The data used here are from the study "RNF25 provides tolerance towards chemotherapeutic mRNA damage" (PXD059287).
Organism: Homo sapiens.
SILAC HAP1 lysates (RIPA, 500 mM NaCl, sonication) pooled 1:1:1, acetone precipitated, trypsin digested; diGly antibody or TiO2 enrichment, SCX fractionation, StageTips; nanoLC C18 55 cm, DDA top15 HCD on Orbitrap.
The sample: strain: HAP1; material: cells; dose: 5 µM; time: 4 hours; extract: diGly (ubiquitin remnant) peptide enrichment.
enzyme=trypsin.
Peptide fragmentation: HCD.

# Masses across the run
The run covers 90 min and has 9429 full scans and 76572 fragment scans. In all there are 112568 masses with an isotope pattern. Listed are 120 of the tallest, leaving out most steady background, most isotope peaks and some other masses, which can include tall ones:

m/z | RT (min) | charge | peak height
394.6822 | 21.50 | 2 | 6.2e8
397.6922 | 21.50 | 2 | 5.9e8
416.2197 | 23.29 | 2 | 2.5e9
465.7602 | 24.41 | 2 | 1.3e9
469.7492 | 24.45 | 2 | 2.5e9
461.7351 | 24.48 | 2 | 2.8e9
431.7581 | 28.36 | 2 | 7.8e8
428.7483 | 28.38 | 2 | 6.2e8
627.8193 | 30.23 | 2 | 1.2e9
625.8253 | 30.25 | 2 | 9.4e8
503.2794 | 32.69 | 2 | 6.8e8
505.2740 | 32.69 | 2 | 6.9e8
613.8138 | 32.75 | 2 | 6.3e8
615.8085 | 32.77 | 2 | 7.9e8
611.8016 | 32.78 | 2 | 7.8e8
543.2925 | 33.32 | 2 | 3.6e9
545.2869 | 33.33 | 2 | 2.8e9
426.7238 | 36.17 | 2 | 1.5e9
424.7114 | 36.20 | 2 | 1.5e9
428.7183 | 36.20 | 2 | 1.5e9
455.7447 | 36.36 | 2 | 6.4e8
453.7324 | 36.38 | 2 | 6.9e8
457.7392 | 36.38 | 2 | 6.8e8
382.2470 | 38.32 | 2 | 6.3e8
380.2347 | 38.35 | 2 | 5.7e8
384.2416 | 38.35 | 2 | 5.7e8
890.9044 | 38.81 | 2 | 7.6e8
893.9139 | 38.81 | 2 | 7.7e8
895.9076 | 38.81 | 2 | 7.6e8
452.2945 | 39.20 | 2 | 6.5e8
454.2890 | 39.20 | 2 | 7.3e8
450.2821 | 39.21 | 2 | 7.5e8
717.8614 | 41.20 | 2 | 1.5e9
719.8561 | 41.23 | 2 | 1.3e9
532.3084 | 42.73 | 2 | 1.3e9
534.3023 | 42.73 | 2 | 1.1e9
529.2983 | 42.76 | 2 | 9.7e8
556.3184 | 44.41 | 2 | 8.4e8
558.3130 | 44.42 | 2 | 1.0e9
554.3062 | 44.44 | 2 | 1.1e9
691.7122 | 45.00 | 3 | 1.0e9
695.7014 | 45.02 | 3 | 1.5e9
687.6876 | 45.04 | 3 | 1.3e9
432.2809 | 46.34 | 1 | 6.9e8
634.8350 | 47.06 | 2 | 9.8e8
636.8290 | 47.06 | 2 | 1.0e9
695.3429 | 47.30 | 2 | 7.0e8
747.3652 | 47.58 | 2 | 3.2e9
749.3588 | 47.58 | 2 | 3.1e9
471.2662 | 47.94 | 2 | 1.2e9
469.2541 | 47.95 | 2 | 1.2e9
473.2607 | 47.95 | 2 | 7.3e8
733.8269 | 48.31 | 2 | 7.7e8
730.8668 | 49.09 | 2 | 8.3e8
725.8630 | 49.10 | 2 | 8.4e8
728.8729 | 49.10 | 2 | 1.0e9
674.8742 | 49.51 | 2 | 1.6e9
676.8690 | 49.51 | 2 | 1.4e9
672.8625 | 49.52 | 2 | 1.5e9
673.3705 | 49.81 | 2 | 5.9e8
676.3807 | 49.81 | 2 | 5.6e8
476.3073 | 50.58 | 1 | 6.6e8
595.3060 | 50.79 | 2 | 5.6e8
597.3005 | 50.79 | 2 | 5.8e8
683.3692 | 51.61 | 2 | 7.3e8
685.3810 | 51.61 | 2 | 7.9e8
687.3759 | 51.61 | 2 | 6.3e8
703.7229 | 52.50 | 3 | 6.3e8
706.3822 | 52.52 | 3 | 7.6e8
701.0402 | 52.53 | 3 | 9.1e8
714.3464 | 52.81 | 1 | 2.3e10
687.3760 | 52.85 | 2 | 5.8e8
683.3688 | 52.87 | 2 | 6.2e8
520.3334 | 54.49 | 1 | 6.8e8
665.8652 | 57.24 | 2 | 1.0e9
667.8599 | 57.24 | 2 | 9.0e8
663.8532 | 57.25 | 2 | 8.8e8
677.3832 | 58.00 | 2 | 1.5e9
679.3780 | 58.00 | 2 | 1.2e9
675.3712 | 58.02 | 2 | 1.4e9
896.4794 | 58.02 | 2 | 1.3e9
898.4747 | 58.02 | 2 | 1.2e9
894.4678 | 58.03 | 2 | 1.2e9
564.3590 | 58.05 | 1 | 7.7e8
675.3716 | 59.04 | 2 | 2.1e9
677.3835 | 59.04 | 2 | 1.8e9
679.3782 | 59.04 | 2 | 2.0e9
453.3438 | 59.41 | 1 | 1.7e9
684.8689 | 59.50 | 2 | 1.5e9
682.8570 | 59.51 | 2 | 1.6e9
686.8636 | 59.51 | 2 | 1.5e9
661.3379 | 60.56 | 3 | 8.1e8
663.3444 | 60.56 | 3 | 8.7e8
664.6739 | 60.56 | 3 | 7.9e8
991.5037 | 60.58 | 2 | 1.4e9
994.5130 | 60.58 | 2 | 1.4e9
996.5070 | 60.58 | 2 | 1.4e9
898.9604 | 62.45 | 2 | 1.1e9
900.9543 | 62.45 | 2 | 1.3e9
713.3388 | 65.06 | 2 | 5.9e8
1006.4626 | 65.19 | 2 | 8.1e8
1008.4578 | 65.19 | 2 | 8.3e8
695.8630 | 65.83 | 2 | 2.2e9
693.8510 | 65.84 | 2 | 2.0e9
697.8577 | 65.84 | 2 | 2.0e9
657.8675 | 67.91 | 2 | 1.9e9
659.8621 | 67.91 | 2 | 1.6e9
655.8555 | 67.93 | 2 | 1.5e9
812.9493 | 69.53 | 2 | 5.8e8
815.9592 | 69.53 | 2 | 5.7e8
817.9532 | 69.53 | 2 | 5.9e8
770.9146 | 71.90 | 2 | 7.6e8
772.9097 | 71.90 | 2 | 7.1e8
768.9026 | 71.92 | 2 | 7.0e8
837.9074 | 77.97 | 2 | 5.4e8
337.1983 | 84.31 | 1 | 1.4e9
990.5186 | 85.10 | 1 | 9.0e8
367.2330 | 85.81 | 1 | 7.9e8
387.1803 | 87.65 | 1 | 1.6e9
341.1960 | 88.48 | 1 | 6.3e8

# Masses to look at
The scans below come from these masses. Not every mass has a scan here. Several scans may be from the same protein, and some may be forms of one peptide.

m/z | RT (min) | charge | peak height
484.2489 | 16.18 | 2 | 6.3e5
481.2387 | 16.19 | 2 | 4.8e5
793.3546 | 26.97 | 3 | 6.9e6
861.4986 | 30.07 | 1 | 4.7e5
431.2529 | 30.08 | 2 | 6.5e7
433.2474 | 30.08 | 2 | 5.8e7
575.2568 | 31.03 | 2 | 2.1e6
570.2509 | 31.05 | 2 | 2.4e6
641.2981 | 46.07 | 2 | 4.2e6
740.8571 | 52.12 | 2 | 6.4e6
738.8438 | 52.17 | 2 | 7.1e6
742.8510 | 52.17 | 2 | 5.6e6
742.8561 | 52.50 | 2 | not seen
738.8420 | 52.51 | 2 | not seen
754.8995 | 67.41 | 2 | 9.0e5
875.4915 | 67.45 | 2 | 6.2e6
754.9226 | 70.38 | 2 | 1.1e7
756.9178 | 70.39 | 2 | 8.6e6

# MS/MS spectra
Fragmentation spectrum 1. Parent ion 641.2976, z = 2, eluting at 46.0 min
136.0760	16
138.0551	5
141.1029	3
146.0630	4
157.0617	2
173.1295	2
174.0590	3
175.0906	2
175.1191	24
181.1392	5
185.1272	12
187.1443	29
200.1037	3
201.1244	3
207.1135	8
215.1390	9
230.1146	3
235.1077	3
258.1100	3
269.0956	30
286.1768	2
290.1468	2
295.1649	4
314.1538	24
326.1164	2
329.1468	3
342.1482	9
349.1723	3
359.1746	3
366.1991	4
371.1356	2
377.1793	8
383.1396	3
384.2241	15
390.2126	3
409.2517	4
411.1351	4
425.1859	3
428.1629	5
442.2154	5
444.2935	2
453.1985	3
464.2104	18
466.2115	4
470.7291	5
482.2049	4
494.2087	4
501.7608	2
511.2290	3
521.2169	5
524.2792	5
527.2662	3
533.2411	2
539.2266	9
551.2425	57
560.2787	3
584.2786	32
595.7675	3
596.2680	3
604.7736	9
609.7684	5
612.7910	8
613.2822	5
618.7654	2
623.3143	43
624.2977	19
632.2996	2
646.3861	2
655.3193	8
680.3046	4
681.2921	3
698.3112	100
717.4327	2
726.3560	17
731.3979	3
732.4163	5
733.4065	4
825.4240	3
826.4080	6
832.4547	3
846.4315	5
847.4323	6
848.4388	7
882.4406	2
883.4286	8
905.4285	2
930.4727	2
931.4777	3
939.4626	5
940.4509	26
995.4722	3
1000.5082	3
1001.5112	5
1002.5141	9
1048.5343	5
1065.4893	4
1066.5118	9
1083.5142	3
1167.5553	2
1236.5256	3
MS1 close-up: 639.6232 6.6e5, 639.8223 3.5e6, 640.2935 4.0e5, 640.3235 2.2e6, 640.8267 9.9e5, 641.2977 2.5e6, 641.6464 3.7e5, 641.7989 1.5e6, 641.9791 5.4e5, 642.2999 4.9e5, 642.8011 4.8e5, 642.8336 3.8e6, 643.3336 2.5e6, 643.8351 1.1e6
Call: C[+125.0477]IK[+114.0429]FSSSDR - 0.90
Protein: Transcription elongation regulator 1 (TCERG1, O14776)
What each peak is: y1 (175.12) | y2 (290.15) | y3 (377.18) | y4 (464.21) | y5 (551.24) | y6 (698.31) | y7 (940.45) | y7^2 (470.73) | y8^2 (527.27) | b2 (342.15) | b6 (905.43) | y6-18 (680.30) | y6-17 (681.29) | a2 (314.15) | precursor-18^2 (632.30)

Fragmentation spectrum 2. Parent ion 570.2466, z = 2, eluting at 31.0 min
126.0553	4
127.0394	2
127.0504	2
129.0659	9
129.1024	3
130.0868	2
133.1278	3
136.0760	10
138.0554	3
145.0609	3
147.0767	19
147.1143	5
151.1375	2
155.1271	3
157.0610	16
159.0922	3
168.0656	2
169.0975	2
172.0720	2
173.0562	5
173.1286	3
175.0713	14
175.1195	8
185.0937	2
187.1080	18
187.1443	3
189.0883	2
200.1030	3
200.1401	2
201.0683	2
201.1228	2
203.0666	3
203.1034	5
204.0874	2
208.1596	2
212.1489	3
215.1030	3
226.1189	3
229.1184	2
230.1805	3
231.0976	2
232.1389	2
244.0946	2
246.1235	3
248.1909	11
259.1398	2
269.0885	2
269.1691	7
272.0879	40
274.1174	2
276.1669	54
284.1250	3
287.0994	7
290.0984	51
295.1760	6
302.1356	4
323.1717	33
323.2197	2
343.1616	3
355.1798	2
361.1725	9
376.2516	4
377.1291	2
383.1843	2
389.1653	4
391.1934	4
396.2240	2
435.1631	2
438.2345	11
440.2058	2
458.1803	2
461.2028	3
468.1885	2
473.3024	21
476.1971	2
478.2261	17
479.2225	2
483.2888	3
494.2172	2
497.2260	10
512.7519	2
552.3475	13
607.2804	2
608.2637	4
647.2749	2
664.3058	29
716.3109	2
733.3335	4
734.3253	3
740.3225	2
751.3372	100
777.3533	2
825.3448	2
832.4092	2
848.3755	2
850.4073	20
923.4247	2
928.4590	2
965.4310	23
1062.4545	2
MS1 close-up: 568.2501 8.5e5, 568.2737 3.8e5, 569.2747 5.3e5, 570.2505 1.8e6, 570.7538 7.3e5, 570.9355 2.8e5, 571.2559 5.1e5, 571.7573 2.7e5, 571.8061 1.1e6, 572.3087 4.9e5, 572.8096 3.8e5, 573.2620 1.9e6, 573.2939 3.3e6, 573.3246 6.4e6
Call: SSDVSWSDTR - 0.90
Protein: Transcription elongation regulator 1 (TCERG1, O14776)
What each peak is: y1 (175.12) | y2 (276.17) | y3 (391.19) | y4 (478.23) | y5 (664.31) | y6 (751.34) | y7 (850.41) | y8 (965.43) | b2 (175.07) | b3 (290.10) | b4 (389.17) | b5 (476.20) | y2-17 (259.14) | y4-17 (461.20) | y5-17 (647.27) | y6-18 (733.33) | b2-18 (157.06) | b3-18 (272.09) | a2 (147.08) | a4 (361.17) | int. VS-18 (169.10) | int. VS (187.11) | int. SD (203.07) | int. DV (215.10) | int. SW-28 (246.12) | int. SW (274.12) | int. SDV-18 (284.13) | int. SDV (302.14) | Imm-W (159.09)

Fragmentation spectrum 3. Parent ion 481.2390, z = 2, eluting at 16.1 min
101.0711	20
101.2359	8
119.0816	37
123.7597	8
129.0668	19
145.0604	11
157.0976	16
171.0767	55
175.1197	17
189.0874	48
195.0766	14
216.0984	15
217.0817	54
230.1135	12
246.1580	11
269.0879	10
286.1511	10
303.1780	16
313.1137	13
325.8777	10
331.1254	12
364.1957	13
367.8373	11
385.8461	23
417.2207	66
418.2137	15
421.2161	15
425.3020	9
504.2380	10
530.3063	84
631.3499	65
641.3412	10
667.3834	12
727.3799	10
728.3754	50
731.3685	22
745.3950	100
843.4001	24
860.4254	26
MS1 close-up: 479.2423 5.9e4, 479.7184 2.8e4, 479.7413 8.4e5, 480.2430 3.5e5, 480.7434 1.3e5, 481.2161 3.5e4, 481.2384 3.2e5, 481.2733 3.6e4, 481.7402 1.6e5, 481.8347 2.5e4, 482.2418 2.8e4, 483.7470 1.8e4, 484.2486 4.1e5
Call: TDNTLNQR - 0.99
Protein: Polypyrimidine tract-binding protein 2 (PTBP2, Q9UKA9)
What each peak is: y1 (175.12) | y2 (303.18) | y3 (417.22) | y4 (530.31) | y5 (631.35) | y6 (745.40) | y7 (860.43) | b2 (217.08) | b3 (331.13) | y2-17 (286.15) | y6-18 (727.38) | y6-17 (728.38) | y6-18^2 (364.20) | y7-17 (843.40) | b3-18 (313.11) | a2 (189.09) | int. NT (216.10) | Imm-Q (101.07)

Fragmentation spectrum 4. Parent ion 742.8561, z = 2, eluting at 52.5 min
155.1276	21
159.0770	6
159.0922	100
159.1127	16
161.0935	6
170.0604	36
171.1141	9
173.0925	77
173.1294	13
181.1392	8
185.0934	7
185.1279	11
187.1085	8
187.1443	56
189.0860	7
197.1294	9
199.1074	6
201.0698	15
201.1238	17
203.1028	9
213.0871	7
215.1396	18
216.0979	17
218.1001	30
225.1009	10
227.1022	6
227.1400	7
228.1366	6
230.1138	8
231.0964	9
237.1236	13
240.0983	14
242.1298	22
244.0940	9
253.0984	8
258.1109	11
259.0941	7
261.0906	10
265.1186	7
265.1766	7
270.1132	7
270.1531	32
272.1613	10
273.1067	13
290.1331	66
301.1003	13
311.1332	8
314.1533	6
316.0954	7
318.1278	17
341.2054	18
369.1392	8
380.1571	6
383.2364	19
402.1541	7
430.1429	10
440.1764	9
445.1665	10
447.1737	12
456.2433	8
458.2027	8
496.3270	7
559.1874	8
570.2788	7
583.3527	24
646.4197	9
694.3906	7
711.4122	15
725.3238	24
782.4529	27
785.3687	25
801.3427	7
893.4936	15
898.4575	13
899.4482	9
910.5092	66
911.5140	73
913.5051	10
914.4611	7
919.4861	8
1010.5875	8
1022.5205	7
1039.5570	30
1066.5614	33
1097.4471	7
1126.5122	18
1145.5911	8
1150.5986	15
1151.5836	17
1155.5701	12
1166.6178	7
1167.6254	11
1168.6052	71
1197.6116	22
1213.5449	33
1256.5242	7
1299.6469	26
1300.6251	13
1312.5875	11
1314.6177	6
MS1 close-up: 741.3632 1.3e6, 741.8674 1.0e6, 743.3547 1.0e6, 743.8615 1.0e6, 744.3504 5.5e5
Call: TAVSC[+125.0477]LSQNDWK[+8.0142] - 0.85
Protein: DCN1-like protein 1 (DCUN1D1, Q96GG9)
What each peak is: y1 (155.13) | y2 (341.21) | y4 (570.28) | y6 (785.37) | y7 (898.46) | y8 (1126.51) | y9 (1213.54) | b2 (173.09) | b3 (272.16) | Imm-W (159.09)

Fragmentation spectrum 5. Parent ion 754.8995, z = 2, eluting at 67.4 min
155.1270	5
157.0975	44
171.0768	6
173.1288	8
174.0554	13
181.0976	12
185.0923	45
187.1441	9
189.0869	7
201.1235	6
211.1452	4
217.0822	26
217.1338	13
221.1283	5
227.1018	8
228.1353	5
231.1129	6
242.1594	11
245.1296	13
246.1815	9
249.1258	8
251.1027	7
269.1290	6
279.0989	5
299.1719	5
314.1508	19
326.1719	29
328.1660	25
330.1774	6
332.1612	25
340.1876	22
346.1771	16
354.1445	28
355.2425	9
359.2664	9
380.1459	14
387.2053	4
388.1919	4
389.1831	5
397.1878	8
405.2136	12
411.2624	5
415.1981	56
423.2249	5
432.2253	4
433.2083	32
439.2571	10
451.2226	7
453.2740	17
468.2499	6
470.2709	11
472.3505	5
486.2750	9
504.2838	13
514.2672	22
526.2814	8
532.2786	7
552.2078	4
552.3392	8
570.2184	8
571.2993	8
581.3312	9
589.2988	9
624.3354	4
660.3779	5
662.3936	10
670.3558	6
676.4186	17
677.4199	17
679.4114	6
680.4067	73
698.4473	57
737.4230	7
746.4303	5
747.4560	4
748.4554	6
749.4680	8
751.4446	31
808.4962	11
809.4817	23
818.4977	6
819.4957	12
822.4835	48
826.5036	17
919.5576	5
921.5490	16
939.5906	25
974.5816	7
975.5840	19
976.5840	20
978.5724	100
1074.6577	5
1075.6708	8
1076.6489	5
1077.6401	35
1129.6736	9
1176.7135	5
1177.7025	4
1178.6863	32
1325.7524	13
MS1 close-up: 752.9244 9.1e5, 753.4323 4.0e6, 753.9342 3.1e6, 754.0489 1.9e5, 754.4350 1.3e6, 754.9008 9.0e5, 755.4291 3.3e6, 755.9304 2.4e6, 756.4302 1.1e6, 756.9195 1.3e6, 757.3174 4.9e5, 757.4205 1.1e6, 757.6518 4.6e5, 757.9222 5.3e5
Call: TDYW[+3.9949]LQPEIIVK - 0.90
Protein: DNA/RNA-binding protein KIN17 (KIN, O60870)
What each peak is: y2 (246.18) | y3 (359.27) | y4 (472.35) | y6 (698.45) | y7 (826.50) | y8 (939.59) | y9 (1129.67) | b2 (217.08) | b3 (380.15) | b4 (570.22) | y7-18 (808.50) | y7-17 (809.48) | b4-18 (552.21) | a2 (189.09)

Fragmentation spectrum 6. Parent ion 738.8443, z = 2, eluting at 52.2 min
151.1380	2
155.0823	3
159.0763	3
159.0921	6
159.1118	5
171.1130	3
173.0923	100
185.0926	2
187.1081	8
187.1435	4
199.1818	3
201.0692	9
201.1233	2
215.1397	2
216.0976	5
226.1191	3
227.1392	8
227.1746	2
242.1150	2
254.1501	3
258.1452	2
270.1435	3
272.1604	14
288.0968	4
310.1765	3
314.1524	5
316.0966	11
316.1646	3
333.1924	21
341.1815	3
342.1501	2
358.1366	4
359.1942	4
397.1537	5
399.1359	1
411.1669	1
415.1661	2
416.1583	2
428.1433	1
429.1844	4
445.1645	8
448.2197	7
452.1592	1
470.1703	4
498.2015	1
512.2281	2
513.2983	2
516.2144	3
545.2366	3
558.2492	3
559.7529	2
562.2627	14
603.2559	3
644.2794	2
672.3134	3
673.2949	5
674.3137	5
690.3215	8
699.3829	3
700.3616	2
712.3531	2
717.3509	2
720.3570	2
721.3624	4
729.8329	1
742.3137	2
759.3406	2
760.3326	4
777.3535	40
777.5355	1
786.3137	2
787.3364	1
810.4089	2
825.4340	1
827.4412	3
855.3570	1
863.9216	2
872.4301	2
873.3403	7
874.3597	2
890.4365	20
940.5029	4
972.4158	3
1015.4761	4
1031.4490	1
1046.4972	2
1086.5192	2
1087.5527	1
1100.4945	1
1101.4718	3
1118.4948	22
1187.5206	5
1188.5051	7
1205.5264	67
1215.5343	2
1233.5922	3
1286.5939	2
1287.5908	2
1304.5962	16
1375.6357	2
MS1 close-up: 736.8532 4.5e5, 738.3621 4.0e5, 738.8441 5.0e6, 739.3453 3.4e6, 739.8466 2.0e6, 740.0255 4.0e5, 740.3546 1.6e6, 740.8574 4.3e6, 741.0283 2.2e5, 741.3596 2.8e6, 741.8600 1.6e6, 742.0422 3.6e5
Compared with scan 4, this peptide measures about 8.02 Da lighter. Shared peaks include that scan's b2 and b3. Moved by the same mass: that scan's y4 to 562.26, y6 to 777.35, y7 to 890.44, y8 to 1118.49, y9 to 1205.53.
Call: TAVSC[+125.0477]LSQNDWK - 0.90
Protein: DCN1-like protein 1 (DCUN1D1, Q96GG9)
What each peak is: y2 (333.19) | y3 (448.22) | y4 (562.26) | y5 (690.32) | y6 (777.35) | y7 (890.44) | y8 (1118.49) | y8^2 (559.75) | y9 (1205.53) | y10 (1304.60) | y11 (1375.64) | b2 (173.09) | b3 (272.16) | b4 (359.19) | y2-17 (316.16) | y4-17 (545.24) | y5-18 (672.31) | y5-17 (673.29) | y6-18 (759.34) | y6-17 (760.33) | y7-18 (872.43) | y8-18 (1100.49) | y8-17 (1101.47) | y9-18 (1187.52) | y9-17 (1188.51) | y10-18 (1286.59) | b2-18 (155.08) | b3-18 (254.15) | b4-18 (341.18) | precursor-18^2 (729.83) | int. VS-28 (159.11) | int. AV (171.11) | int. VS (187.11) | int. LS (201.12) | int. SQ (216.10) | int. AVS (258.15) | int. C[+125.0477]L-28 (314.15) | int. SC[+125.0477] (316.10) | int. C[+125.0477]L (342.15) | int. QND (358.14) | int. VSC[+125.0477]-18 (397.15) | int. VSC[+125.0477] (415.17) | int. NDW (416.16) | int. SC[+125.0477]LS (516.21) | Imm-W (159.09) | y10-18+i (1287.59)

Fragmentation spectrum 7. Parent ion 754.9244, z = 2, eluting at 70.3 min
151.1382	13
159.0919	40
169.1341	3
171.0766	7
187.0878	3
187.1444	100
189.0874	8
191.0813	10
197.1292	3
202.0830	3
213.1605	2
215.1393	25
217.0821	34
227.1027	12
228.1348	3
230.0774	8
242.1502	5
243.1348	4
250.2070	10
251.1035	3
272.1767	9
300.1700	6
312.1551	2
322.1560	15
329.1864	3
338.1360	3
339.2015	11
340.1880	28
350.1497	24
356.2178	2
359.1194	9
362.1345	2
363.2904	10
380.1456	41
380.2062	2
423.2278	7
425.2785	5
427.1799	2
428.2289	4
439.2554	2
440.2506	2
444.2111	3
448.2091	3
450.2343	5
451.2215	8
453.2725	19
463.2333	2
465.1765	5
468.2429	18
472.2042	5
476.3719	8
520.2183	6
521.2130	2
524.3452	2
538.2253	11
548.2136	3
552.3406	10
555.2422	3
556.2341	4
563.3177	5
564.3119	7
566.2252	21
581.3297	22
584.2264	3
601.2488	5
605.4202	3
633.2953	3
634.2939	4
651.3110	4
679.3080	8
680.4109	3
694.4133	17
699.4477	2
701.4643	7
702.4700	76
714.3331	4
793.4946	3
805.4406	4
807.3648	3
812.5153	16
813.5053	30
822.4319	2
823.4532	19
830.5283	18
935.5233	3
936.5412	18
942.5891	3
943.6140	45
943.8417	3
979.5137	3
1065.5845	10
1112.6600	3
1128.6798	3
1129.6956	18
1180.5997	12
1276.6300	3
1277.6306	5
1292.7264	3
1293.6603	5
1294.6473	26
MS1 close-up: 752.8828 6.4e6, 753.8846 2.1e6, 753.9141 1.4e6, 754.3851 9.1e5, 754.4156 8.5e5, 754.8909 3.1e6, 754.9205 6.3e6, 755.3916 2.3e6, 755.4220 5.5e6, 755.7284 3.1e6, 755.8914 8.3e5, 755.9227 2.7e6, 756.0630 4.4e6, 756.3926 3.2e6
The same precursor as scan 5, but 3 min later. A modification may sit on another residue here, which would move the fragments between the two sites. The peaks in common include scan 5's b2, b3 and y9.
Call: TDYWLQPEIIVK[+4.0251] - 0.99
Protein: DNA/RNA-binding protein KIN17 (KIN, O60870)
What each peak is: y1 (151.14) | y2 (250.21) | y3 (363.29) | y4 (476.37) | y5 (605.42) | y6 (702.47) | y7 (830.53) | y8 (943.61) | y9 (1129.70) | b2 (217.08) | b3 (380.15) | b4 (566.23) | b5 (679.31) | b6 (807.36) | y7-18 (812.52) | y7-17 (813.51) | y9-17 (1112.66) | b3-18 (362.13) | b4-18 (548.21) | a2 (189.09) | a5 (651.31) | int. LQP (339.20) | int. PEI (340.19) | int. EII (356.22) | int. WLQ (428.23) | int. PEII (453.27) | int. YWL (463.23) | int. DYW (465.18) | int. LQPE (468.24) | int. PEIIV (552.34) | Imm-W (159.09)

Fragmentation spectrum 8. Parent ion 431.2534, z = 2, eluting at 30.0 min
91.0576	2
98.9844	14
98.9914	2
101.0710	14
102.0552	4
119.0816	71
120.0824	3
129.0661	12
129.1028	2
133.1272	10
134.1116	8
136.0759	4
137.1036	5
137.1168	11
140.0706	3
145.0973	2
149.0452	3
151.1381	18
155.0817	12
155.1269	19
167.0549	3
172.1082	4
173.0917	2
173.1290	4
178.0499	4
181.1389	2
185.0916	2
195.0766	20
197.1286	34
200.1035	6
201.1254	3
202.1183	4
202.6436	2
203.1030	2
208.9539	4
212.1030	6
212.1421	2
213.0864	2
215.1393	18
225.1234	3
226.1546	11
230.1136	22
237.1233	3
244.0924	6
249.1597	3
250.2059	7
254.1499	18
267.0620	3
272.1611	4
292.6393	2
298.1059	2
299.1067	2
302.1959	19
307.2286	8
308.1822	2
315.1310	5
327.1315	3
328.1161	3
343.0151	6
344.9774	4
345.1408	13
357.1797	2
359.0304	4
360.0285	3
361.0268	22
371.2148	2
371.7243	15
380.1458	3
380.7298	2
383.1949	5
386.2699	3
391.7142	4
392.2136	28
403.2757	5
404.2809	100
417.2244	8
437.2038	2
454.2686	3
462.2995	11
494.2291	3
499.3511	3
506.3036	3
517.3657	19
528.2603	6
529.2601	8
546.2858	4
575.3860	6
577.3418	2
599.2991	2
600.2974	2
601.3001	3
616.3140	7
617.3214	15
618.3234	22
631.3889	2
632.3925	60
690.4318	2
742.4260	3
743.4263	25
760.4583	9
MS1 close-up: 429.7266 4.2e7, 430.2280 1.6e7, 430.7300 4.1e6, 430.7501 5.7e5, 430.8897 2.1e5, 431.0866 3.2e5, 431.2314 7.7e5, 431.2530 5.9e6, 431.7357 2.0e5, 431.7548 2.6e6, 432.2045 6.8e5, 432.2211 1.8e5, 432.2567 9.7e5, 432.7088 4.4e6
Call: TQDLPGVK[+4.0251] - 0.99
Protein: Small ribosomal subunit protein uS12m (MRPS12, O15235)
What each peak is: y1 (151.14) | y2 (250.21) | y3 (307.23) | y4 (404.28) | y4^2 (202.64) | y5 (517.37) | y6 (632.39) | y7 (760.46) | y7^2 (380.73) | b2 (230.11) | b3 (345.14) | y1-18 (133.13) | y1-17 (134.11) | y4-18 (386.27) | y7-17 (743.43) | y7-18^2 (371.72) | b2-18 (212.10) | b2-17 (213.09) | b3-18 (327.13) | b3-17 (328.12) | a2 (202.12) | int. PGV (254.15) | int. QDL (357.18) | int. DLPG (383.19) | Imm-Q (101.07)

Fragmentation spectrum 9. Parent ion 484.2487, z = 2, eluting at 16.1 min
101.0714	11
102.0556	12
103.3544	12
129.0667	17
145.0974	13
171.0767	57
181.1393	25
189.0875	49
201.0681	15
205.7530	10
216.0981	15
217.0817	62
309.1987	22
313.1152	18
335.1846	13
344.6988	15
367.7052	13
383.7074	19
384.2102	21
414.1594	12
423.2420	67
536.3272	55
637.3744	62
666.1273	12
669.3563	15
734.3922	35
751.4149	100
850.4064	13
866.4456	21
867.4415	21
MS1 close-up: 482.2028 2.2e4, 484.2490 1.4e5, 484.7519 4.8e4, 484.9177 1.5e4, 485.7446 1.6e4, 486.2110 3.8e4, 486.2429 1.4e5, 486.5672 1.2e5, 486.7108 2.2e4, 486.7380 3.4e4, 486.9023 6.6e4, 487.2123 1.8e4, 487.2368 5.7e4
Relative to scan 3, this peptide measures about 6.02 Da heavier. Shared peaks include scan 3's b2. Shifted by that mass: that scan's y1 to 181.14, y2 to 309.20, y3 to 423.24, y4 to 536.33, y5 to 637.37.
Call: TDNTLNQR[+6.0201] - 0.99
Protein: Polypyrimidine tract-binding protein 2 (PTBP2, Q9UKA9)
What each peak is: y1 (181.14) | y2 (309.20) | y3 (423.24) | y4 (536.33) | y5 (637.37) | y6 (751.41) | y7 (866.45) | b2 (217.08) | y6-17 (734.39) | b3-18 (313.12) | b4-18 (414.16) | a2 (189.09) | int. NT (216.10) | Imm-Q (101.07) | y7+i (867.44)

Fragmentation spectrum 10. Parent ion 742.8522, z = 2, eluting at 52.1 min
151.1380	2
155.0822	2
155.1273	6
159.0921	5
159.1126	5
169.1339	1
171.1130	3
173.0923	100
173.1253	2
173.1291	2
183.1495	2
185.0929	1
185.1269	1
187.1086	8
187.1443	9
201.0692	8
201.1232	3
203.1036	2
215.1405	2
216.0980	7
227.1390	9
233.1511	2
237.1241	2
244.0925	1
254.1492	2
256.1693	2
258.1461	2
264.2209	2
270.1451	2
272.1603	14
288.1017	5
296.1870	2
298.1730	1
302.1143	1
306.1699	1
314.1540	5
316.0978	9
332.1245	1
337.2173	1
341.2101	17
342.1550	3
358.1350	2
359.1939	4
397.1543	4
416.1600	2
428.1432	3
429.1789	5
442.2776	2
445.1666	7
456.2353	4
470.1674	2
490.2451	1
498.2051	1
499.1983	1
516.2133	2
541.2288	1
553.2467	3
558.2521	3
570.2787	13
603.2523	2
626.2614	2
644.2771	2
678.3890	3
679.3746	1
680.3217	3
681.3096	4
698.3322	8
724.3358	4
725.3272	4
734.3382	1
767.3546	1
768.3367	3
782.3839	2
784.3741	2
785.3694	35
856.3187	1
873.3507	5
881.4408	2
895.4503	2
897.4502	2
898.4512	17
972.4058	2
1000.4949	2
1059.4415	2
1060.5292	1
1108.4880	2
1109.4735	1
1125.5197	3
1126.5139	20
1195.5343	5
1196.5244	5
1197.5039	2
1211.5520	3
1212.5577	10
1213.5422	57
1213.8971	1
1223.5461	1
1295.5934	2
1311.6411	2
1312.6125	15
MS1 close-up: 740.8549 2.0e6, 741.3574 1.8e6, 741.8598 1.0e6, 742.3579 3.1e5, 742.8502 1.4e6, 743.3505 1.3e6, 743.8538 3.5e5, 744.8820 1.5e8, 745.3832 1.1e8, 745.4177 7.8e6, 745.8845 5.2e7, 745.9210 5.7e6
The same precursor as scan 4 and at about the same time. The peaks in common include that scan's b3, y1, y2, y4, y6, y7, y8 and y9.
Call: TAVSC[+125.0477]LSQNDWK[+8.0142] - 0.90
Protein: DCN1-like protein 1 (DCUN1D1, Q96GG9)
What each peak is: y1 (155.13) | y2 (341.21) | y3 (456.24) | y4 (570.28) | y5 (698.33) | y6 (785.37) | y7 (898.45) | y8 (1126.51) | y9 (1213.54) | y10 (1312.61) | b2 (173.09) | b3 (272.16) | b4 (359.19) | y4-17 (553.25) | y5-18 (680.32) | y5-17 (681.31) | y6-18 (767.35) | y6-17 (768.34) | y9-18 (1195.53) | y9-17 (1196.52) | y10-17 (1295.59) | b2-18 (155.08) | b3-18 (254.15) | precursor-17^2 (734.34) | int. VS-28 (159.11) | int. AV (171.11) | int. LS-28 (173.13) | int. VS (187.11) | int. LS (201.12) | int. SQ (216.10) | int. AVS (258.15) | int. SC[+125.0477]-28 (288.10) | int. DW (302.11) | int. SC[+125.0477] (316.10) | int. QND (358.14) | int. NDW (416.16) | int. SC[+125.0477]L (429.18) | int. SQND (445.17) | int. SC[+125.0477]LS (516.21) | Imm-W (159.09)

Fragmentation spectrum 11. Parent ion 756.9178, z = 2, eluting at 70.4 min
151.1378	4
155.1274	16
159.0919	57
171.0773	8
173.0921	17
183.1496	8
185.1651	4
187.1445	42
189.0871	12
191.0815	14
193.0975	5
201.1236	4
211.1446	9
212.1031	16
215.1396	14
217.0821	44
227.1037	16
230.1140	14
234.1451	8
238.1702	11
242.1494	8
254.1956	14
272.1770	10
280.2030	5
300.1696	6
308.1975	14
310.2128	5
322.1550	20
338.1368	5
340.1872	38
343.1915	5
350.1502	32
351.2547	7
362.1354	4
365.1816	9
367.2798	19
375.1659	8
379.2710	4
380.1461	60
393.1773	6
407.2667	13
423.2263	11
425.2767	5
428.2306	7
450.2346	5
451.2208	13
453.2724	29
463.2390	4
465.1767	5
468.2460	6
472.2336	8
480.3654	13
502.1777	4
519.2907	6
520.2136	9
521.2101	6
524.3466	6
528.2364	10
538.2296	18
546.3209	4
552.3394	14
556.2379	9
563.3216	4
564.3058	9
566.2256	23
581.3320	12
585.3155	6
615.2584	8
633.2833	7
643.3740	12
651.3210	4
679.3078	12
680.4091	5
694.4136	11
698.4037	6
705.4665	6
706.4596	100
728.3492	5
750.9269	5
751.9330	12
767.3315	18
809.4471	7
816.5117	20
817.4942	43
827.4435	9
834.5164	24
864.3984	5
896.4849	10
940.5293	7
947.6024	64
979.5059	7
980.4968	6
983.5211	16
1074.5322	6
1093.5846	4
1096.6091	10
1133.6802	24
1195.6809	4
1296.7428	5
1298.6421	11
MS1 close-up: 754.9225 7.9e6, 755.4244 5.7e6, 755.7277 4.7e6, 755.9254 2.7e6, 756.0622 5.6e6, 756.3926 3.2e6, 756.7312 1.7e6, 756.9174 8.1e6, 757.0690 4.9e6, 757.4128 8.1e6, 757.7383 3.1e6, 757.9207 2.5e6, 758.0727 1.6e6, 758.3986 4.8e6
Relative to scan 7, this peptide measures about 3.99 Da heavier. The peaks in common include scan 7's b2, b3, b4 and b5. Shifted by that mass: scan 7's y1 to 155.13, y2 to 254.20, y3 to 367.28, y4 to 480.37, y6 to 706.46.
Call: TDYWLQPEIIVK[+8.0142] - 0.99
Protein: DNA/RNA-binding protein KIN17 (KIN, O60870)
What each peak is: y1 (155.13) | y2 (254.20) | y3 (367.28) | y4 (480.37) | y6 (706.46) | y7 (834.52) | y8 (947.60) | y9 (1133.68) | y10 (1296.74) | b2 (217.08) | b3 (380.15) | b4 (566.23) | b5 (679.31) | y7-18 (816.51) | y7-17 (817.49) | b3-18 (362.14) | a2 (189.09) | a4 (538.23) | int. PE (227.10) | int. LQ (242.15) | int. WL-28 (272.18) | int. WL (300.17) | int. YW-28 (322.16) | int. PEI (340.19) | int. YW (350.15) | int. WLQ (428.23) | int. PEII (453.27) | int. DYW (465.18) | int. LQPE (468.25) | int. PEIIV (552.34) | Imm-W (159.09)

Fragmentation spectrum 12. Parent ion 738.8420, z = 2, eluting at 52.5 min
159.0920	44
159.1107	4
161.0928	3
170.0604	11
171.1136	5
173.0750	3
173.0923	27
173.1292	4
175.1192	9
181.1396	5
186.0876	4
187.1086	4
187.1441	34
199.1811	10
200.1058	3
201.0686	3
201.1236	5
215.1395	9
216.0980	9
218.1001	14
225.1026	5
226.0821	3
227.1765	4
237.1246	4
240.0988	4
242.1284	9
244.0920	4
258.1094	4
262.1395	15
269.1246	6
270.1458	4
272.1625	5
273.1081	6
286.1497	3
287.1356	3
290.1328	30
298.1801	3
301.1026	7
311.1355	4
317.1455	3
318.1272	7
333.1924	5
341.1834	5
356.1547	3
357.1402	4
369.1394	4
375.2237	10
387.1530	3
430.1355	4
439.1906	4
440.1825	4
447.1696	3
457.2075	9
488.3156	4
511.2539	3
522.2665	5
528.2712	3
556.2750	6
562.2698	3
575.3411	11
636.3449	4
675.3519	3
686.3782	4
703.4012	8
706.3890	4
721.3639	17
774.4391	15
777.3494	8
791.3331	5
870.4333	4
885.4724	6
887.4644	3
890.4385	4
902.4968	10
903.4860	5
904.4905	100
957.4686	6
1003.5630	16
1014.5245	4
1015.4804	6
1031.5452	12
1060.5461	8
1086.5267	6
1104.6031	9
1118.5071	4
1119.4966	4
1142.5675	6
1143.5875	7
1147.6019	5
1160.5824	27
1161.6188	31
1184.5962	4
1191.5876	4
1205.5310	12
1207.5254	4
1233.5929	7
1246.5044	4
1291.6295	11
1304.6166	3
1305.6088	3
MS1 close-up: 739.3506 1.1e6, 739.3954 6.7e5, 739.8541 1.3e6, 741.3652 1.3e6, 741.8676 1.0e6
Same precursor as scan 6 and at about the same time. Recurring here: that scan's b3, y2, y4, y6, y7, y8, y9 and y10.
Call: TAVSC[+125.0477]LSQNDWK - 0.90
Protein: DCN1-like protein 1 (DCUN1D1, Q96GG9)
What each peak is: y2 (333.19) | y4 (562.27) | y6 (777.35) | y7 (890.44) | y8 (1118.51) | y9 (1205.53) | y10 (1304.62) | b2 (173.09) | b3 (272.16) | b4-18 (341.18) | Imm-W (159.09) | y10+i (1305.61)

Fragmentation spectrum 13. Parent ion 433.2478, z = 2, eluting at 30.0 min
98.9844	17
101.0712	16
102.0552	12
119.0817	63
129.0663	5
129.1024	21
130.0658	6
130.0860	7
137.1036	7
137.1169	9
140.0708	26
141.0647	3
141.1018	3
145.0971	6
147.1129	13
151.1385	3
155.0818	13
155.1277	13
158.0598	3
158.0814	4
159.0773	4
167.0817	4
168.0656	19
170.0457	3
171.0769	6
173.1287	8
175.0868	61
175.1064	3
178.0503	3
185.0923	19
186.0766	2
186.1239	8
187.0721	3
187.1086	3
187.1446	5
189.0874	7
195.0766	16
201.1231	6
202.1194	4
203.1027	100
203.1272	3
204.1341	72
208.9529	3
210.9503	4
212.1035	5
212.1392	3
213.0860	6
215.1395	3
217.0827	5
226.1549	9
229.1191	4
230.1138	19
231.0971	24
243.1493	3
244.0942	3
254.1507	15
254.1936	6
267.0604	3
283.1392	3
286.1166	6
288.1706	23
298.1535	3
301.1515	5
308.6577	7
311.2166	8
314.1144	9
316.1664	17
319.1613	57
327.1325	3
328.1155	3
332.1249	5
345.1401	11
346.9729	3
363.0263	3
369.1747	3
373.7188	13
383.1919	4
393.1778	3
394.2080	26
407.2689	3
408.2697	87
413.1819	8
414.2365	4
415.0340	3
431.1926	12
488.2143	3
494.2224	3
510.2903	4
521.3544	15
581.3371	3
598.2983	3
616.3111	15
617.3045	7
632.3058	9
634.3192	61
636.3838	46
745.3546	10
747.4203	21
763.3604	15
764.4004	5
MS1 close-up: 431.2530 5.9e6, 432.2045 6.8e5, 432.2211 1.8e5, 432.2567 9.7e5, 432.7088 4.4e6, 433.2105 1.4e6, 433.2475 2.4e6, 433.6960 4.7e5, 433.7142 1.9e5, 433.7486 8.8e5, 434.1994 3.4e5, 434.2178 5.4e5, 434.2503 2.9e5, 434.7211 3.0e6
Compared with scan 8, the neutral mass is about 3.99 Da heavier. Shared peaks include scan 8's b2 and b3. Shifted by that mass: that scan's y1 to 155.13, y2 to 254.19, y3 to 311.22, y4 to 408.27, y5 to 521.35.
Call: TQDLPGVK[+8.0142] - 0.99
Protein: Small ribosomal subunit protein uS12m (MRPS12, O15235)
What each peak is: y1 (155.13) | y2 (254.19) | y3 (311.22) | y4 (408.27) | y5 (521.35) | y6 (636.38) | b2 (230.11) | b3 (345.14) | y1-18 (137.12) | y7-17 (747.42) | y7-18^2 (373.72) | b2-18 (212.10) | b2-17 (213.09) | b3-18 (327.13) | b3-17 (328.12) | a2 (202.12) | int. PGV (254.15) | int. DLPG (383.19) | Imm-Q (101.07)

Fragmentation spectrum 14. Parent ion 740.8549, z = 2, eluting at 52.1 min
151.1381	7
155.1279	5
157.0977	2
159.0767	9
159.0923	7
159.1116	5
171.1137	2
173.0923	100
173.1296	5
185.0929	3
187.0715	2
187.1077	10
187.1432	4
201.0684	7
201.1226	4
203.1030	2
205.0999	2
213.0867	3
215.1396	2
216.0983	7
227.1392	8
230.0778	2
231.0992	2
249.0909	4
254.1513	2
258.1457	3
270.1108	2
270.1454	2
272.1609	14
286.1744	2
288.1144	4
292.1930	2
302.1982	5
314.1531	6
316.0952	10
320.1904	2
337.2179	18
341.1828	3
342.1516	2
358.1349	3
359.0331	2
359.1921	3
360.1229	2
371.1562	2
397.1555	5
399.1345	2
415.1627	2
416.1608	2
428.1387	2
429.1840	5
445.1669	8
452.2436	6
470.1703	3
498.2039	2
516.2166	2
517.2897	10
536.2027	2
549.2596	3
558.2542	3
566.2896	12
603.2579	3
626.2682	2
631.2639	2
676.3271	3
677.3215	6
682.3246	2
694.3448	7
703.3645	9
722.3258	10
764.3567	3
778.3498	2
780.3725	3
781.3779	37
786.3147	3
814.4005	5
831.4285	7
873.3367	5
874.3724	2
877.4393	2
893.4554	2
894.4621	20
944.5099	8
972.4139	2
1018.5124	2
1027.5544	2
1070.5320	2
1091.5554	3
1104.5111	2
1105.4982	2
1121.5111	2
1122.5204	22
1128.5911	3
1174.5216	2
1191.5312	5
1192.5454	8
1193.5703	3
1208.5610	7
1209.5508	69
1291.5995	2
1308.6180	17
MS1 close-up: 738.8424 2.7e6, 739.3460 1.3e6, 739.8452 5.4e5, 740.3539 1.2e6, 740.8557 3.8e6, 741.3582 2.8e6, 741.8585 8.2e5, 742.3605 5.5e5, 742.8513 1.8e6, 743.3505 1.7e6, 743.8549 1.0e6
Against scan 6, this peptide measures about 4.02 Da heavier. Recurring here: that scan's b2, b3 and b4. Shifted by that mass: scan 6's y2 to 337.22, y3 to 452.24, y4 to 566.29, y5 to 694.34, y6 to 781.38.
Call: TAVSC[+125.0477]LSQNDWK[+4.0251] - 0.90
Protein: DCN1-like protein 1 (DCUN1D1, Q96GG9)
What each peak is: y1 (151.14) | y2 (337.22) | y3 (452.24) | y4 (566.29) | y5 (694.34) | y6 (781.38) | y7 (894.46) | y8 (1122.52) | y9 (1209.55) | y10 (1308.62) | b2 (173.09) | b3 (272.16) | b4 (359.19) | y2-17 (320.19) | y4-17 (549.26) | y5-17 (677.32) | y6-17 (764.36) | y7-17 (877.44) | y8-18 (1104.51) | y8-17 (1105.50) | y9-18 (1191.53) | y10-17 (1291.60) | b3-18 (254.15) | b4-18 (341.18) | b6-18 (682.32) | int. VS-28 (159.11) | int. AV (171.11) | int. LS-28 (173.13) | int. VS (187.11) | int. LS (201.12) | int. SQ (216.10) | int. ND (230.08) | int. AVS (258.15) | int. SC[+125.0477] (316.10) | int. QND (358.13) | int. VSC[+125.0477]-18 (397.16) | int. VSC[+125.0477] (415.16) | int. SC[+125.0477]L (429.18) | int. SQND (445.17) | Imm-W (159.09)

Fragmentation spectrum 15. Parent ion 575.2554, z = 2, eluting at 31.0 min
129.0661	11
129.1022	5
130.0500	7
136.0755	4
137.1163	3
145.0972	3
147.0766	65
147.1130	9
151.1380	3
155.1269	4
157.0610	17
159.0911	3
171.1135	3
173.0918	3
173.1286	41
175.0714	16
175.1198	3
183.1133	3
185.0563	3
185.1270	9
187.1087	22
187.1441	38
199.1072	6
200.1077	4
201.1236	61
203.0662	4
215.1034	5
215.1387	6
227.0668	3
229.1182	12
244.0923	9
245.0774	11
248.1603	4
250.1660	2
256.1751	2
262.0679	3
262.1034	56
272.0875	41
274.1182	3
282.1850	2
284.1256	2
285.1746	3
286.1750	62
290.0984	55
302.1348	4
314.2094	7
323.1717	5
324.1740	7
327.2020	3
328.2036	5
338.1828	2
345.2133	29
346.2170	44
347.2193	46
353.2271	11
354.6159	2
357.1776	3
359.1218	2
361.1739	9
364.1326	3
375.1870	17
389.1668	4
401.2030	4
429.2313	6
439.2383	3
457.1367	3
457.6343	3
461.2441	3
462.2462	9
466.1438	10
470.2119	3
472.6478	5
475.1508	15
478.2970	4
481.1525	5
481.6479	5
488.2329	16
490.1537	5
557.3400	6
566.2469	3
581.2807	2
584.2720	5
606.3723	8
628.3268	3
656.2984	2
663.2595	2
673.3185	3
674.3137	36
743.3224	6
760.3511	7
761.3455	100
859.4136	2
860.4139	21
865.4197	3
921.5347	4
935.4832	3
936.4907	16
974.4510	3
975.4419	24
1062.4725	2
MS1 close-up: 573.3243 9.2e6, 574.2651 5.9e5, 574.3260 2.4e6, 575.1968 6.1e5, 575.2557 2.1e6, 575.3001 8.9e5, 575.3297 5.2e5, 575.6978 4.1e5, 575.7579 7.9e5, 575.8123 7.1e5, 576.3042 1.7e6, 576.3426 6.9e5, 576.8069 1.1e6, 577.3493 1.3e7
Against scan 2, the neutral mass is about 10.02 Da heavier. Recurring here: scan 2's b2, b3 and b4. Moved by the same mass: scan 2's y3 to 401.20, y4 to 488.23, y5 to 674.31, y6 to 761.35, y7 to 860.41.
Call: SSDVSWSDTR[+10.0083] - 0.99
Protein: Transcription elongation regulator 1 (TCERG1, O14776)
What each peak is: y1 (185.13) | y2 (286.18) | y3 (401.20) | y4 (488.23) | y5 (674.31) | y6 (761.35) | y7 (860.41) | y8 (975.44) | y9 (1062.47) | b2 (175.07) | b3 (290.10) | b4 (389.17) | y5-18 (656.30) | b2-18 (157.06) | b3-18 (272.09) | a2 (147.08) | a3 (262.10) | a4 (361.17) | precursor-18^2 (566.25) | int. SD-18 (185.06) | int. VS (187.11) | int. SD (203.07) | int. DV (215.10) | int. SW (274.12) | int. SDV-18 (284.13) | int. SDV (302.13) | Imm-W (159.09)

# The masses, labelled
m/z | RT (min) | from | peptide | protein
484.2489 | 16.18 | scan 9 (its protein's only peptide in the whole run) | TDNTLNQR[+6.0201] | PTBP2 (rests on one peptide)
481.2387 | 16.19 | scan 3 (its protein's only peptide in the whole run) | TDNTLNQR | PTBP2 (rests on one peptide)
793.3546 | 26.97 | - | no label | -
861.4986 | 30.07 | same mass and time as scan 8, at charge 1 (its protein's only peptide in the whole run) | TQDLPGVK[+4.0251] | MRPS12 (rests on one peptide)
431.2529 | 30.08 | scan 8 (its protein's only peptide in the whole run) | TQDLPGVK[+4.0251] | MRPS12 (rests on one peptide)
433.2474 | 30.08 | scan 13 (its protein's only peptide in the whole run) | TQDLPGVK[+8.0142] | MRPS12 (rests on one peptide)
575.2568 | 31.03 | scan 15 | SSDVSWSDTR[+10.0083] | TCERG1
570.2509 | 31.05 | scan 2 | SSDVSWSDTR | TCERG1
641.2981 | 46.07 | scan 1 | C[+125.0477]IK[+114.0429]FSSSDR | TCERG1
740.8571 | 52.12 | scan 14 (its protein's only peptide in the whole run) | TAVSC[+125.0477]LSQNDWK[+4.0251] | DCUN1D1 (rests on one peptide)
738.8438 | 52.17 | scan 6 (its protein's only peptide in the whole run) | TAVSC[+125.0477]LSQNDWK | DCUN1D1 (rests on one peptide)
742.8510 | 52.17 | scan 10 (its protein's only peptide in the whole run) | TAVSC[+125.0477]LSQNDWK[+8.0142] | DCUN1D1 (rests on one peptide)
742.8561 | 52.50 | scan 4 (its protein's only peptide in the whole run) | TAVSC[+125.0477]LSQNDWK[+8.0142] | DCUN1D1 (rests on one peptide)
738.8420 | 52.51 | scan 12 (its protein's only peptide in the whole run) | TAVSC[+125.0477]LSQNDWK | DCUN1D1 (rests on one peptide)
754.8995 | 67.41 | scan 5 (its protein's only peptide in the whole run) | TDYW[+3.9949]LQPEIIVK | KIN (rests on one peptide)
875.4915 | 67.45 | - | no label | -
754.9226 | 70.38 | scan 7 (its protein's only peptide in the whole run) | TDYWLQPEIIVK[+4.0251] | KIN (rests on one peptide)
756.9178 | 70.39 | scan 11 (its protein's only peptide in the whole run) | TDYWLQPEIIVK[+8.0142] | KIN (rests on one peptide)

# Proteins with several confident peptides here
- Scans 1, 2 and 15: 2 peptides of Transcription elongation regulator 1 (TCERG1, O14776). These scans cover residues 913-922 and 990-998 of its 1098 residues.